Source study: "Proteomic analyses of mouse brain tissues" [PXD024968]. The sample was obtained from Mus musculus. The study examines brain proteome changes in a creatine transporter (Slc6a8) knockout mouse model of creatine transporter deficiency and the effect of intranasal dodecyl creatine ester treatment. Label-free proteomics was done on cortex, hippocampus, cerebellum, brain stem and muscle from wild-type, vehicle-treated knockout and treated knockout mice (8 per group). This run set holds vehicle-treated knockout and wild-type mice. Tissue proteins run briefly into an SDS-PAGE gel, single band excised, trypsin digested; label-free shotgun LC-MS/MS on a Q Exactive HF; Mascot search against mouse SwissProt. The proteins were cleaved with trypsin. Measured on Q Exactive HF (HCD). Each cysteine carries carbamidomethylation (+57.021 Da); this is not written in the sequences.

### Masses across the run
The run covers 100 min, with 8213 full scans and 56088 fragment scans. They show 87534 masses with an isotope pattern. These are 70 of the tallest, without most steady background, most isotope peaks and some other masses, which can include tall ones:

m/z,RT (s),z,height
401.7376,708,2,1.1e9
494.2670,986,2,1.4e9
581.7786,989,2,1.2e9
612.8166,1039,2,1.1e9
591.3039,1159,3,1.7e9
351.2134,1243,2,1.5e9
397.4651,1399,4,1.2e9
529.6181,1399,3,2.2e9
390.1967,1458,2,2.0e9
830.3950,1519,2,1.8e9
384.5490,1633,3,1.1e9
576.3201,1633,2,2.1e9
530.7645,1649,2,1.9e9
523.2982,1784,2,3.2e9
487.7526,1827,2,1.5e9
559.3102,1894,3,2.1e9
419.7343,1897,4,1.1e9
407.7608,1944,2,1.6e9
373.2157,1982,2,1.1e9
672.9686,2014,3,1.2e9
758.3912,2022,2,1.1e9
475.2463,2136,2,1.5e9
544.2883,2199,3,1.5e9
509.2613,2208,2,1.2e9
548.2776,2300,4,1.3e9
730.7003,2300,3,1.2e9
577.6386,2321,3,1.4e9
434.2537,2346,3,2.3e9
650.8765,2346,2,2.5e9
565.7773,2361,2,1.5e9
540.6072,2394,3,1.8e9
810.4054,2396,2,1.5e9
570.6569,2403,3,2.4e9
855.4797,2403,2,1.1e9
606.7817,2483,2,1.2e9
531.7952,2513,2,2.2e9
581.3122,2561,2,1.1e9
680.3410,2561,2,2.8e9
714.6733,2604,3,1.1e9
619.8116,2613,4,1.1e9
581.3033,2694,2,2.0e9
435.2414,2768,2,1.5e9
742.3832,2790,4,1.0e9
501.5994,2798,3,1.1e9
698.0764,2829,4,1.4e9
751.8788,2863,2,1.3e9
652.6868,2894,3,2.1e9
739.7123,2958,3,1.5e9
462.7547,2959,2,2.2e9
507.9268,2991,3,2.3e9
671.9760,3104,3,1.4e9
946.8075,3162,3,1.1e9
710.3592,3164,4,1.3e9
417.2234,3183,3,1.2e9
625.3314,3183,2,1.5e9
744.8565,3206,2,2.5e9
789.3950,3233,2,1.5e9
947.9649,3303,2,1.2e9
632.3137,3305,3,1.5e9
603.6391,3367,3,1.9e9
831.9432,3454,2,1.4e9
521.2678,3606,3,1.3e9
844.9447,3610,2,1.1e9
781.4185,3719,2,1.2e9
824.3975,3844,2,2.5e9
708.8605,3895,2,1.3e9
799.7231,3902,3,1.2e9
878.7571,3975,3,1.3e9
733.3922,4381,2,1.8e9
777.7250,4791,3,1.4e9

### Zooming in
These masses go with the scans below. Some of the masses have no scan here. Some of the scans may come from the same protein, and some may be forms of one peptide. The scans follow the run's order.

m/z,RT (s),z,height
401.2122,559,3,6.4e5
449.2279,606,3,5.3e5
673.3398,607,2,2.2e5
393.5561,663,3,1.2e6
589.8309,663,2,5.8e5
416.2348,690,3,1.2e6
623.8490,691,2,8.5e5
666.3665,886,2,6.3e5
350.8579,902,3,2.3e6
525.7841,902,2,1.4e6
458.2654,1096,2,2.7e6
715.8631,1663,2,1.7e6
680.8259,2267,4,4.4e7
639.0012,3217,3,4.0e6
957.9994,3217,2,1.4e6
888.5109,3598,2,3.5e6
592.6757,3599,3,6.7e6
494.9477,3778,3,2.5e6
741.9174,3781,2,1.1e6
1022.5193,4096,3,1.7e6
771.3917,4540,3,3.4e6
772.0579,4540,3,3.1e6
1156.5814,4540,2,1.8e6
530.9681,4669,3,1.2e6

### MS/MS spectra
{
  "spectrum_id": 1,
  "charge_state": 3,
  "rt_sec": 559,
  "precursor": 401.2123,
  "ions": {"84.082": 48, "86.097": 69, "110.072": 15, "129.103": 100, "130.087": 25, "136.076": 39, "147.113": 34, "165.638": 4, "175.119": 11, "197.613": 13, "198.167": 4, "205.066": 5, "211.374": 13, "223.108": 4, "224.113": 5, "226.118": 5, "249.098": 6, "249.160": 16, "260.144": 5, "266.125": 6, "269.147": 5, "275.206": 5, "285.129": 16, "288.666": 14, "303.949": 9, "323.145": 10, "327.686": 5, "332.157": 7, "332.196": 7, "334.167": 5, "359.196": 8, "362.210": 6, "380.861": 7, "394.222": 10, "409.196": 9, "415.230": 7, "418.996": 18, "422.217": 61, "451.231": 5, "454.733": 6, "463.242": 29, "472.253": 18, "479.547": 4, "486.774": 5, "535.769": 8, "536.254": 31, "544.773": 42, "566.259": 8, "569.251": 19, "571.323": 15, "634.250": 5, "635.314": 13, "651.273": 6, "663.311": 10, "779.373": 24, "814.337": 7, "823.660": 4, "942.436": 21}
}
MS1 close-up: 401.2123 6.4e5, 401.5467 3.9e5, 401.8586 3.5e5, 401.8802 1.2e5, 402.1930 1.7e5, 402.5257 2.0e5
Match: IYSDREYKK (secure, 99%)
From: Nebulin (Neb, A0A571BF58)
Fragment ions:
129.10  y1-18
86.10  immonium L/I
84.08  immonium K-17
544.77  y8^2
136.08  immonium Y
147.11  y1
536.25  y8-17^2
463.24  y7^2
130.09  y1-17
249.16  a2
635.31  b5
535.77  y8-18^2
454.73  y7-17^2
362.21  y5^2
275.21  y2
Another precursor seems to contribute: RHDKPDFER, 3+, precursor 400.54. Ions: y1 175.12, b3 409.20, y3 451.23, y4 566.26, y5 663.31

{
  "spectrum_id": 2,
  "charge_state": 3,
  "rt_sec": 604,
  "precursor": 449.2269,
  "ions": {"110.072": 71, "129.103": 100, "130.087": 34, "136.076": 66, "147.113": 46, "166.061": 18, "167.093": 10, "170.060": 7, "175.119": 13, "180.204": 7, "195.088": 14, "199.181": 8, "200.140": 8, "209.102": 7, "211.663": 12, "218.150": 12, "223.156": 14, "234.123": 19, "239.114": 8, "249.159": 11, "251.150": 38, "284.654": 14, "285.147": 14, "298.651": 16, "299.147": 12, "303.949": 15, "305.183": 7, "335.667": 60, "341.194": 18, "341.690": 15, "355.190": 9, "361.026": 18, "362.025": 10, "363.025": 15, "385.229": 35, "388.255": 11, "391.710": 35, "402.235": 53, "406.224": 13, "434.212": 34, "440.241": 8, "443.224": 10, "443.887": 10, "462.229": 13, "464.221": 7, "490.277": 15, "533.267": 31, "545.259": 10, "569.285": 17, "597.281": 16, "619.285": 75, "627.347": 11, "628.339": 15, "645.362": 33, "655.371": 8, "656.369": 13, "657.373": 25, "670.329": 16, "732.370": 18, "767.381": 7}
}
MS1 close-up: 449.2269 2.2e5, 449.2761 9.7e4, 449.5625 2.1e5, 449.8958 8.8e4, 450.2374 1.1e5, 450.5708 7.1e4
Match: QKGHYIGCPSAK (secure, 99%)
From: Nebulin (Neb, A0A571BF58)
Fragment ions:
129.10  y1-18
619.29  y6
110.07  immonium H
136.08  immonium Y
402.24  y4
147.11  y1
130.09  y1-17
434.21  b4-17
732.37  y7
298.65  b5-18^2
597.28  b5-17
218.15  y2
299.15  b5-17^2
545.26  y10^2
443.22  precursor-18^3
355.19  b6-18^2
200.14  y2-18
767.38  b7-17
305.18  y3

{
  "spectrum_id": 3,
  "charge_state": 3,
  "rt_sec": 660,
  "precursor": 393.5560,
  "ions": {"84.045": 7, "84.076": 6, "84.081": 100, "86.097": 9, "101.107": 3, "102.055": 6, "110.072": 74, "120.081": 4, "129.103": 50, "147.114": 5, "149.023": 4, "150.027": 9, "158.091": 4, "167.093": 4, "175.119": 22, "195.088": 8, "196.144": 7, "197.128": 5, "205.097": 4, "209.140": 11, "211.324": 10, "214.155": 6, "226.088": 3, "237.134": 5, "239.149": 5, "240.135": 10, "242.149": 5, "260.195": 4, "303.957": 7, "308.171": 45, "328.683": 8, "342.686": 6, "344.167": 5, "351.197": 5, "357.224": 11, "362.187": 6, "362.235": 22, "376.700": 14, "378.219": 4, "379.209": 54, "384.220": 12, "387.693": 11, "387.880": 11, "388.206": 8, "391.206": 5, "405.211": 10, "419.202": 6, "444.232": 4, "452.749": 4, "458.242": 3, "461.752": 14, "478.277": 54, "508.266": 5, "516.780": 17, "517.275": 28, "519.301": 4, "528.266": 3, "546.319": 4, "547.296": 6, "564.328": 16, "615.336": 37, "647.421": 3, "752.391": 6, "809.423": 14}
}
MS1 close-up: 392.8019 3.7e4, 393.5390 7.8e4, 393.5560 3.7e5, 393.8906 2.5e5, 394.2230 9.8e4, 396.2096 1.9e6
Match: KQLGHHVGFR (secure, 99%)
From: Nebulin (Neb, A0A571BF58)
Fragment ions:
84.08  immonium K-17
110.07  immonium H
379.21  y3
478.28  y4
308.17  y5^2
615.34  y5
517.28  y9-17^2
175.12  y1
564.33  b5
376.70  y6^2
461.75  y8^2
809.42  y7
209.14  internal HV-28
387.88  precursor-17^3
240.14  b2-17
405.21  y7^2
86.10  immonium L/I
195.09  internal GH
84.05  immonium Q-17
214.16  internal QL-28
362.19  y3-17
342.69  b6-17^2
547.30  b5-17
752.39  y6
237.13  internal HV
351.20  b6^2
239.15  b2-18
242.15  internal QL
167.09  internal GH-28
546.32  b5-18
205.10  internal GF
158.09  y1-17
120.08  b2-18^2
101.11  a1

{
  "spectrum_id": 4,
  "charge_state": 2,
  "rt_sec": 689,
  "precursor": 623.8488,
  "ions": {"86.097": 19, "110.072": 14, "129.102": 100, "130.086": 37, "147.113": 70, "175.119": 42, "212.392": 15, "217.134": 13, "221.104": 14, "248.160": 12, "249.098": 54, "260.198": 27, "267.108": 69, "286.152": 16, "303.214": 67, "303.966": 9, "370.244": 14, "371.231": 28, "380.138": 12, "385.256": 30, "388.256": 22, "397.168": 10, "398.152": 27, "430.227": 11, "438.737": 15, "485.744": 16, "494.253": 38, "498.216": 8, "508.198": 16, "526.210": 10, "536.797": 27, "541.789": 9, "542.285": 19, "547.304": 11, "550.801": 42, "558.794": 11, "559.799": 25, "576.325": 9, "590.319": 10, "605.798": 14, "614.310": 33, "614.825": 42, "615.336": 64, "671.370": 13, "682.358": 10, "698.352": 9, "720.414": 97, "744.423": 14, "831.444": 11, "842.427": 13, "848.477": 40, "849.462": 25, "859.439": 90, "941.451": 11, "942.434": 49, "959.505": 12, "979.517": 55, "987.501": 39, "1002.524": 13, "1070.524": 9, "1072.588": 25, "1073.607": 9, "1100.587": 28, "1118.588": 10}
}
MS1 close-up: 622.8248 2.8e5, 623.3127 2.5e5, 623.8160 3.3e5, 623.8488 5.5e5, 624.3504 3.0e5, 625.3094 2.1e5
Match: KYRQPADQLK (secure, 99%)
From: Nebulin (Neb, A0A571BF58)
Fragment ions:
129.10  y1-18
859.44  b7
147.11  y1
615.34  precursor-17^2
550.80  b9^2
987.50  b8
494.25  b8^2
130.09  y1-17
371.23  y3-17
1100.59  b9
260.20  y2
559.80  y9^2
1072.59  a9
388.26  y3
542.29  b9-17^2
86.10  immonium L/I
485.74  b8-17^2
370.24  y3-18
744.42  b6
842.43  b7-17
671.37  y6
959.51  a8
430.23  b7^2
831.44  a7
1118.59  y9
576.33  b4
541.79  b9-18^2

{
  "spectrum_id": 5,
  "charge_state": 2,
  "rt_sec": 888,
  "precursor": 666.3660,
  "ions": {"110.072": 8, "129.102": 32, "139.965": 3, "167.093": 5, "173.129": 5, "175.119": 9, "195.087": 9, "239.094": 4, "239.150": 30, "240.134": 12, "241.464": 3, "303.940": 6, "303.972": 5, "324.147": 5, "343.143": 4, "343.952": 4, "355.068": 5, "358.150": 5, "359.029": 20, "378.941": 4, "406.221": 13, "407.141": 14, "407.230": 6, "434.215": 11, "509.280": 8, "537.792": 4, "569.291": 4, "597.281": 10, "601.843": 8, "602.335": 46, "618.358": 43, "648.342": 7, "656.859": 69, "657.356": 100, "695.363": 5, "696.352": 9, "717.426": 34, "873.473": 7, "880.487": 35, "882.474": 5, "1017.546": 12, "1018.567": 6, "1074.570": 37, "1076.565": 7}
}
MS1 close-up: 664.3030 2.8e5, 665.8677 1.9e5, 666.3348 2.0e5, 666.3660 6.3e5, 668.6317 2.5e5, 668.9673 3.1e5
Match: QKGHYVGTLTAR isolated at M+1 (secure, 99%)
From: Nebulin (Neb, A0A571BF58)
Fragment ions:
657.36  precursor-17^2
656.86  precursor-18^2
618.36  y6
1074.57  y10
880.49  y8
717.43  y7
239.15  b2-18
1017.55  y9
240.13  b2-17
434.22  b4-17
597.28  b5-17
195.09  internal GH
696.35  b6-17
175.12  y1
601.84  y11^2
509.28  y9^2
110.07  immonium H
358.15  internal GHY
695.36  b6-18
167.09  internal GH-28
537.79  y10^2

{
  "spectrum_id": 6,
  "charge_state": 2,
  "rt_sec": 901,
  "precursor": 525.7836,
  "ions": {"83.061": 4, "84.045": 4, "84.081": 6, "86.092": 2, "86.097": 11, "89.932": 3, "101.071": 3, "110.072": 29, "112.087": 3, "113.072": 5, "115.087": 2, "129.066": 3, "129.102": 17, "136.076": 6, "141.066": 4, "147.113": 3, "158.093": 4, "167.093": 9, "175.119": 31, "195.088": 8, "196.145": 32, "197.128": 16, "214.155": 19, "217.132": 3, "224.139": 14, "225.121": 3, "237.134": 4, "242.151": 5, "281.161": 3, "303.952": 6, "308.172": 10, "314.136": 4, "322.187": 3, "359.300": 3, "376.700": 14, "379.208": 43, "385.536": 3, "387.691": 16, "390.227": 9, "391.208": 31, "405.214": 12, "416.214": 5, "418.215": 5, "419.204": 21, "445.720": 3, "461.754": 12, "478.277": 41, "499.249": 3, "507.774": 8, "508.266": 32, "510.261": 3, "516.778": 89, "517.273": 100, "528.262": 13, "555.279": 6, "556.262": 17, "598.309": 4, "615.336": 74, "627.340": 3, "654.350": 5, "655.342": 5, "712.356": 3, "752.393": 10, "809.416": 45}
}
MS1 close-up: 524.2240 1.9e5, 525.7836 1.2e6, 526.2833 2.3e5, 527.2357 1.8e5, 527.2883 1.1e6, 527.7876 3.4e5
Compared with scan 3, the neutral mass is about 128.09 Da lighter. The peaks in common include that scan's y4, y5, y5^2, y6, y6^2, y7, y7^2 and y8^2.
Match: QLGHHVGFR (secure, 99%)
From: Nebulin (Neb, A0A571BF58)
Fragment ions:
517.27  precursor-17^2
516.78  precursor-18^2
615.34  y5
809.42  y7
379.21  y3
478.28  y4
175.12  y1
110.07  immonium H
419.20  b4-17
214.16  a2
556.26  b5-17
224.14  b2-18
376.70  y6^2
405.21  y7^2
461.75  y8^2
86.10  immonium L/I
308.17  y5^2
752.39  y6
167.09  internal GH-28
195.09  internal GH
555.28  b5-18
242.15  b2
418.22  b4-18
654.35  b6-18
158.09  y1-17
237.13  internal HV
84.05  immonium Q-17
598.31  y5-17
112.09  immonium R-17
101.07  a1
281.16  b3-18
225.12  b2-17
322.19  y2
712.36  b7-17

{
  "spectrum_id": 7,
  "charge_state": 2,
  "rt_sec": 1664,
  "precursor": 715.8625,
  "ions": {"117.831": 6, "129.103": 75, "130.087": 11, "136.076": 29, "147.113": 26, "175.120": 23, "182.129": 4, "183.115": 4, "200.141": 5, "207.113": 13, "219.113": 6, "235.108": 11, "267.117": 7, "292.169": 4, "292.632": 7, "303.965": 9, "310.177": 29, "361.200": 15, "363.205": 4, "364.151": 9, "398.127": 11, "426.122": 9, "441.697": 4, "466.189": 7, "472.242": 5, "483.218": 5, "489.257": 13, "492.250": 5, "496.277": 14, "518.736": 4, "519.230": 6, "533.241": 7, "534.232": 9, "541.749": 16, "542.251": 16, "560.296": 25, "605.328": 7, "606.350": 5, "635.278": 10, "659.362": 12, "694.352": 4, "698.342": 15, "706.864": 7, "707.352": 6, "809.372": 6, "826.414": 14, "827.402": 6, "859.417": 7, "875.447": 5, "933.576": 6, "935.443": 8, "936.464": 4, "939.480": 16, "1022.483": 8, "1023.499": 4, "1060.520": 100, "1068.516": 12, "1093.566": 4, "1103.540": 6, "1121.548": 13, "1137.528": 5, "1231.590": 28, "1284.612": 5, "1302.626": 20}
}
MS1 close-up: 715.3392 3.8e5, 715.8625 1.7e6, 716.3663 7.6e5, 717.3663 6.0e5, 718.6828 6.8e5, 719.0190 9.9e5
Match: KAYELQSDSVYK (secure, 99%)
From: Nebulin (Neb, A0A571BF58)
Fragment ions:
129.10  y1-18
136.08  immonium Y
310.18  y2
1231.59  y10
147.11  y1
1302.63  y11
939.48  y8
698.34  y6
496.28  y4
1121.55  b10
1068.52  y9
130.09  y1-17
364.15  internal AYE
1022.48  b9
935.44  b8
605.33  b5
706.86  precursor-18^2
809.37  y7-17
707.35  precursor-17^2
1103.54  b10-18
200.14  b2
492.25  b4
1284.61  b11
363.21  b3
182.13  b2-18
183.12  b2-17

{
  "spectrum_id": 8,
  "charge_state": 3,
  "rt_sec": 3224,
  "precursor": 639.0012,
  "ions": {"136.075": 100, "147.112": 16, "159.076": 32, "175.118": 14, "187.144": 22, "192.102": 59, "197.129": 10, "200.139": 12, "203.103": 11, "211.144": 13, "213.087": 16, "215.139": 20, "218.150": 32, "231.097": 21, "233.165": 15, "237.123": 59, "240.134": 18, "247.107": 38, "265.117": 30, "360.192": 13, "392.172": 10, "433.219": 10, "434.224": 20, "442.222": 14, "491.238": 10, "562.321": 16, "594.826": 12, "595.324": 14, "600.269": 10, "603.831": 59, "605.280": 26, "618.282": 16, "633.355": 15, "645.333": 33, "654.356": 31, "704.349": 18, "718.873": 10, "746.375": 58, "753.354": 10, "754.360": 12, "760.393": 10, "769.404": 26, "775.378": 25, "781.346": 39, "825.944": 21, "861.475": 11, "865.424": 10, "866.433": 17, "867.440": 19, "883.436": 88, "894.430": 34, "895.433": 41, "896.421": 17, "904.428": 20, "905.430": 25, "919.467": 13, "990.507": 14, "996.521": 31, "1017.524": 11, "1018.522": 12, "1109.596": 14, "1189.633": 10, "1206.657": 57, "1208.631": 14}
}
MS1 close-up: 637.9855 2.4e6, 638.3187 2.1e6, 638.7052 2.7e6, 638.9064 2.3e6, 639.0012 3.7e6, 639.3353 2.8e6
Match: YTLTETPLLHTAQEAAR (secure, 99%)
From: Nebulin (Neb, A0A571BF58)
Fragment ions:
136.08  immonium Y
883.44  y8
237.12  a2
603.83  y11^2
746.38  y7
1206.66  y11
247.11  b2-18
645.33  y6
996.52  y9
654.36  y12^2
265.12  b2
769.40  y14^2
187.14  internal TL-28
231.10  internal TE
825.94  y15^2
215.14  internal TL
213.09  internal TE-18
175.12  y1
442.22  y8^2
1109.60  y10
595.32  y11-17^2
360.19  b3-18
211.14  internal PL
919.47  b8
594.83  y11-18^2
203.10  internal TE-28
760.39  y14-18^2
433.22  y8-18^2
197.13  internal TL-18
1189.63  y11-17
865.42  y8-18
718.87  y13^2
Another precursor seems to contribute: RSDTGTYIIEAVNVCGR, 3+, precursor 637.65. Ions: y3 392.17, y4 491.24, y5 605.28, b6 618.28, y6 704.35, b7 781.35, b8 894.43, y8 904.43

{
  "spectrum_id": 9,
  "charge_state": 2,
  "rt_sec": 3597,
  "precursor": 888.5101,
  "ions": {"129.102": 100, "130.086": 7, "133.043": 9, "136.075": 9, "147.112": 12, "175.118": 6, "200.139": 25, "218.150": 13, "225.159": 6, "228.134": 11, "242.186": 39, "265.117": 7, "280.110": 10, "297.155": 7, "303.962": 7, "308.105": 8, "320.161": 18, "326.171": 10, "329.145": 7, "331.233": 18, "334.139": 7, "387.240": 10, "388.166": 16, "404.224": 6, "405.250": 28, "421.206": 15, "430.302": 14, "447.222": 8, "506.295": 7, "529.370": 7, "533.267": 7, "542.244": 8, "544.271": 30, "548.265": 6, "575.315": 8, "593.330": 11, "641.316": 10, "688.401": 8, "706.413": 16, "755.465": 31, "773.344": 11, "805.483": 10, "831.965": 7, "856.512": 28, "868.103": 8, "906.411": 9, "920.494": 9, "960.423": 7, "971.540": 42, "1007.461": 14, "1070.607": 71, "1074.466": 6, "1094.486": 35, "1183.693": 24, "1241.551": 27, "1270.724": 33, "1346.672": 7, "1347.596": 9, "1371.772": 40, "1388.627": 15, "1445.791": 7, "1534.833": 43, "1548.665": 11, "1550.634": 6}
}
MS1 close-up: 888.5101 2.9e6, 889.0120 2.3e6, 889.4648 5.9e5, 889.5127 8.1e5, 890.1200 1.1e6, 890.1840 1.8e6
Match: LKYTSIVDTPEVVLAK (secure, 99%)
From: Nebulin (Neb, A0A571BF58)
Fragment ions:
129.10  y1-18
1070.61  y10
1534.83  y14
971.54  y9
1371.77  y13
242.19  b2
1270.72  y12
755.47  y7
405.25  b3
856.51  y8
200.14  y2-18
1183.69  y11
331.23  y3
706.41  b6
430.30  y4
218.15  y2
147.11  y1
593.33  b5
805.48  b7
387.24  b3-18
326.17  internal PEV
136.08  immonium Y
575.32  b5-18
688.40  b6-18
130.09  y1-17
831.97  y15^2
529.37  y5
506.30  b4
1445.79  b13
265.12  internal YT
225.16  b2-17
Another precursor seems to contribute: NICFFSTNCVEGTAR, 2+, precursor 888.39. Ions: y1 175.12, b2 228.13, b3 388.17, y4 404.22, y5 533.27, y8 906.41, y9 1007.46, y10 1094.49, y11 1241.55, y12 1388.63, y13 1548.67

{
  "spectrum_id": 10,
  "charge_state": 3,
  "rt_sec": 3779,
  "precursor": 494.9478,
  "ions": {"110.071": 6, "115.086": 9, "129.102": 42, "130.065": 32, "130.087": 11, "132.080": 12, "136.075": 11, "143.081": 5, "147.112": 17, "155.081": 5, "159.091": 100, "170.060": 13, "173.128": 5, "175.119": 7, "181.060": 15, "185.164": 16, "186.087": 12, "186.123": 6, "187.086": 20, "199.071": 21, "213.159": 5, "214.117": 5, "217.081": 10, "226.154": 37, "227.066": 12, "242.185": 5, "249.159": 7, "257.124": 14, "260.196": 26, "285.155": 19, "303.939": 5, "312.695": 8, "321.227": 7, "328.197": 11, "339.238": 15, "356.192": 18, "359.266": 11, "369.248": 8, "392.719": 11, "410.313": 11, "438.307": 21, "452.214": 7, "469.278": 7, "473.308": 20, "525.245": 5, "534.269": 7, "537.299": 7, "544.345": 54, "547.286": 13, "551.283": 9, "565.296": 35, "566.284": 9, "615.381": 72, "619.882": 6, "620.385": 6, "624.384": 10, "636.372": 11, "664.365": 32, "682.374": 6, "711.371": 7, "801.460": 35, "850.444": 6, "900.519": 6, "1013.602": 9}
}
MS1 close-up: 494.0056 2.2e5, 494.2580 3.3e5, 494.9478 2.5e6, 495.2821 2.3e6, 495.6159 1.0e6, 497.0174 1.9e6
Match: EDPKLVWAANVLK (secure, 99%)
From: Nebulin (Neb, A0A571BF58)
Fragment ions:
159.09  immonium W
615.38  y6
544.35  y5
129.10  y1-18
226.15  internal PK
565.30  b5-18
801.46  y7
664.37  b6-18
260.20  y2
438.31  internal PKLV
473.31  y4
285.16  internal ANV
356.19  internal AANV
147.11  y1
185.16  internal LV-28
339.24  internal PKL
257.12  internal AAN
186.09  internal AN
227.07  b2-18
392.72  y7-17^2
359.27  y3
130.09  y1-17
624.38  internal PKLVW
217.08  a2
1013.60  y9
566.28  b5-17
115.09  internal AA-28
452.21  b4-18
620.39  y11^2 isotope
850.44  b7-18
619.88  y11^2
900.52  y8
682.37  b6
186.12  internal NV-28
213.16  internal LV
143.08  internal AA
214.12  internal NV
242.19  y2-18

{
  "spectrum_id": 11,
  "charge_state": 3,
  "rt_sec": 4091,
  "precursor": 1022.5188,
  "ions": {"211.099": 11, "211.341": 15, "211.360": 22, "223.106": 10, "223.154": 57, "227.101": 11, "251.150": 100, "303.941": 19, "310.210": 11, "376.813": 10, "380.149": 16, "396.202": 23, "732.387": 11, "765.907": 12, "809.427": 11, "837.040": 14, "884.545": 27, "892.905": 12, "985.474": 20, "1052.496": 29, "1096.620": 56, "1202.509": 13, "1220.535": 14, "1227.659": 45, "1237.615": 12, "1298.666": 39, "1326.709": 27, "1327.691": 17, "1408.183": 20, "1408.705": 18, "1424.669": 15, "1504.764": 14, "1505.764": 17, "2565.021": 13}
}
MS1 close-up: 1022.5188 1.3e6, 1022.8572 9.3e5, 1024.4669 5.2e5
Match: HLYTEAWDADKASIHVMPDTPEILLAK isolated at M+1 (probable, 90%)
From: Nebulin (Neb, A0A571BF58)
Fragment ions:
251.15  b2
223.15  a2
1096.62  y10
1227.66  y11
884.55  y8
1326.71  y12
396.20  b3-18
1202.51  b10
227.10  internal PE
732.39  y13^2

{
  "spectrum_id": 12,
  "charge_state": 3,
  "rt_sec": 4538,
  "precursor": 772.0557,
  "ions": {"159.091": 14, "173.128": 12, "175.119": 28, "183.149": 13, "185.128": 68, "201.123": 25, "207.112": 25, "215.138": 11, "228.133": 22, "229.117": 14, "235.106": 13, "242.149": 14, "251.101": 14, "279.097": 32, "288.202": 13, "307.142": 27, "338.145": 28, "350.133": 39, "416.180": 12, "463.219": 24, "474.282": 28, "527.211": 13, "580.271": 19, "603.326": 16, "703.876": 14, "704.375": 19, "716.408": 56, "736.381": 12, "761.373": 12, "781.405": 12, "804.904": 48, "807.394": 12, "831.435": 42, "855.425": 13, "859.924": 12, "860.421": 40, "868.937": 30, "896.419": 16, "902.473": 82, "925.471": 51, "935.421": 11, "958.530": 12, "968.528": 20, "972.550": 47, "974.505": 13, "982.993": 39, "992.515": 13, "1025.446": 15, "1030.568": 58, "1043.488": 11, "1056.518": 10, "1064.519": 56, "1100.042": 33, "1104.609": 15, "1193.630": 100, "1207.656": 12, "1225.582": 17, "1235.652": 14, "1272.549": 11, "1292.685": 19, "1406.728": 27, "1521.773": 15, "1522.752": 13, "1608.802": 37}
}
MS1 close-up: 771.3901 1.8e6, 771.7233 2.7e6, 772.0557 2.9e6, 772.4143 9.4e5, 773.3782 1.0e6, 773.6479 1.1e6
Match: KAYELQSDSVYKADLEWLR (probable, 90%)
From: Nebulin (Neb, A0A571BF58)
Fragment ions:
1193.63  y9
902.47  y7
1030.57  y8
716.41  y5
831.44  y6
474.28  y3
175.12  y1
603.33  y4
159.09  immonium W
855.43  y14^2
288.20  y2

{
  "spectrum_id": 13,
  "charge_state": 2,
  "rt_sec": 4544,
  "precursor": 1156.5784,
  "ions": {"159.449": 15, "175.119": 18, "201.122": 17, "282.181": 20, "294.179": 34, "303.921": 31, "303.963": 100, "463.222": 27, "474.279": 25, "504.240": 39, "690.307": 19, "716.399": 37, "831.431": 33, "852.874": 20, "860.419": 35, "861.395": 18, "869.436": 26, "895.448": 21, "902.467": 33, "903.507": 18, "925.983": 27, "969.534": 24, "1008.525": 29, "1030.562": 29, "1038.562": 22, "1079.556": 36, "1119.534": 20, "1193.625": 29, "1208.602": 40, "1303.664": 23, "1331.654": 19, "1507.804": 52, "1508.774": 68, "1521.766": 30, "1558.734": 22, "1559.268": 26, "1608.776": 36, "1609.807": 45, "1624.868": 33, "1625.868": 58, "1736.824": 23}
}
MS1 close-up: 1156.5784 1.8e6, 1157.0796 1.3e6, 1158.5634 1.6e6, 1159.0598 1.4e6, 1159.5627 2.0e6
Match: IAYDLQSDNVYKADLEWLR (secure, 99%)
From: Nebulin (Neb, A0A571BF58)
Fragment ions:
716.40  y5
1608.78  y13
860.42  y14-17^2
831.43  y6
902.47  y7
1521.77  y12
1030.56  y8
1193.63  y9
463.22  b4
474.28  y3
1736.82  y14
1119.53  b10
175.12  y1

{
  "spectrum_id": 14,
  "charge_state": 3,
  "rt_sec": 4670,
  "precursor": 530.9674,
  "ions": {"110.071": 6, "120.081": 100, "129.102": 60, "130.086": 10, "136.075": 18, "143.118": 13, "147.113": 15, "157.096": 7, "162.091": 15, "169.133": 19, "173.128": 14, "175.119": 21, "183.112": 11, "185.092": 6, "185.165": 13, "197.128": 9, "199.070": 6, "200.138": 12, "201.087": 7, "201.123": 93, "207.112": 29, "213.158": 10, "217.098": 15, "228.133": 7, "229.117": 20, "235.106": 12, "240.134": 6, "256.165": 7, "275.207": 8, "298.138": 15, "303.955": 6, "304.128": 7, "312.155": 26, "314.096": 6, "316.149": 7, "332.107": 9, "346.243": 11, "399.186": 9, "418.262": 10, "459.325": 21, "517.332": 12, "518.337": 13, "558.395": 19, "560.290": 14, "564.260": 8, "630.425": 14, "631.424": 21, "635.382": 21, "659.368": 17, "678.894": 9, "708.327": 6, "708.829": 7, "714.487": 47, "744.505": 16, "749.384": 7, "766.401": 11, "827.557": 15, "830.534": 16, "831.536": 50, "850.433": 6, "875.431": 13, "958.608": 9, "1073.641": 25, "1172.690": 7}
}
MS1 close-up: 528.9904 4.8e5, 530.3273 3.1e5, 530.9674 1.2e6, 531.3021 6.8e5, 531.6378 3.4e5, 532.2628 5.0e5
Match: FSSPVDMLGVVLAKK (secure, 99%)
From: Nebulin (Neb, A0A571BF58)
Fragment ions:
120.08  immonium F
129.10  y1-18
714.49  y7
207.11  a2
312.16  internal PVD
1073.64  y10
635.38  y12^2
459.33  y4
558.40  y5
217.10  b2-18
147.11  y1
827.56  y8
235.11  b2
346.24  y3
130.09  y1-17
678.89  y13^2
958.61  y9
399.19  internal SPVD
275.21  y2
1172.69  y11
256.17  internal GVV
304.13  b3-18
Another precursor seems to contribute: DLSLIVTGLK, 2+, precursor 529.82. Ions: b2 229.12, b3 316.15, y4 418.26, y5 517.33, y8 830.53

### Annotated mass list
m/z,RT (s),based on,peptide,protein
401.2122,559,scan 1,IYSDREYKK,Neb
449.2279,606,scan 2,QKGHYIGCPSAK,Neb
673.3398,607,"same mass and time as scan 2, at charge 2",QKGHYIGCPSAK,Neb
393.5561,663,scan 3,KQLGHHVGFR,Neb
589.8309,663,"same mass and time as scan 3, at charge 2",KQLGHHVGFR,Neb
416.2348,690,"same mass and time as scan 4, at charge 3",KYRQPADQLK,Neb
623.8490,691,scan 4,KYRQPADQLK,Neb
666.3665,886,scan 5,QKGHYVGTLTAR isolated at M+1,Neb
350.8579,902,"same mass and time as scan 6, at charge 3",QLGHHVGFR,Neb
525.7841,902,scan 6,QLGHHVGFR,Neb
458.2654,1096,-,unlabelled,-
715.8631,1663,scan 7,KAYELQSDSVYK,Neb
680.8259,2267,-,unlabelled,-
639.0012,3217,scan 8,YTLTETPLLHTAQEAAR,Neb
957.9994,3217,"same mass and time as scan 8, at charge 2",YTLTETPLLHTAQEAAR,Neb
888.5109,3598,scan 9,LKYTSIVDTPEVVLAK,Neb
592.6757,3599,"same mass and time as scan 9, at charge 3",LKYTSIVDTPEVVLAK,Neb
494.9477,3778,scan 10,EDPKLVWAANVLK,Neb
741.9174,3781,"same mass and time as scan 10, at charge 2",EDPKLVWAANVLK,Neb
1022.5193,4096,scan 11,HLYTEAWDADKASIHVMPDTPEILLAK isolated at M+1,Neb
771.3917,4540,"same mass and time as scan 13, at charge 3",IAYDLQSDNVYKADLEWLR,Neb
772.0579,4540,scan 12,KAYELQSDSVYKADLEWLR,Neb
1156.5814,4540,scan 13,IAYDLQSDNVYKADLEWLR,Neb
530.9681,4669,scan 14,FSSPVDMLGVVLAKK,Neb

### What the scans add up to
- Scans 1, 2, 3, 4, 5, 6, 7, 8, 9, 10, 11, 12, 13 and 14: 14 peptides of Nebulin (Neb, A0A571BF58). These scans cover residues 3899-3908, 3931-3957, 4036-4044, 4053-4067, 4098-4116, 4253-4262, 4497-4521, 4636-4651, 4739-4750, 4915-4931 and 5068-5086 of its 7523 residues.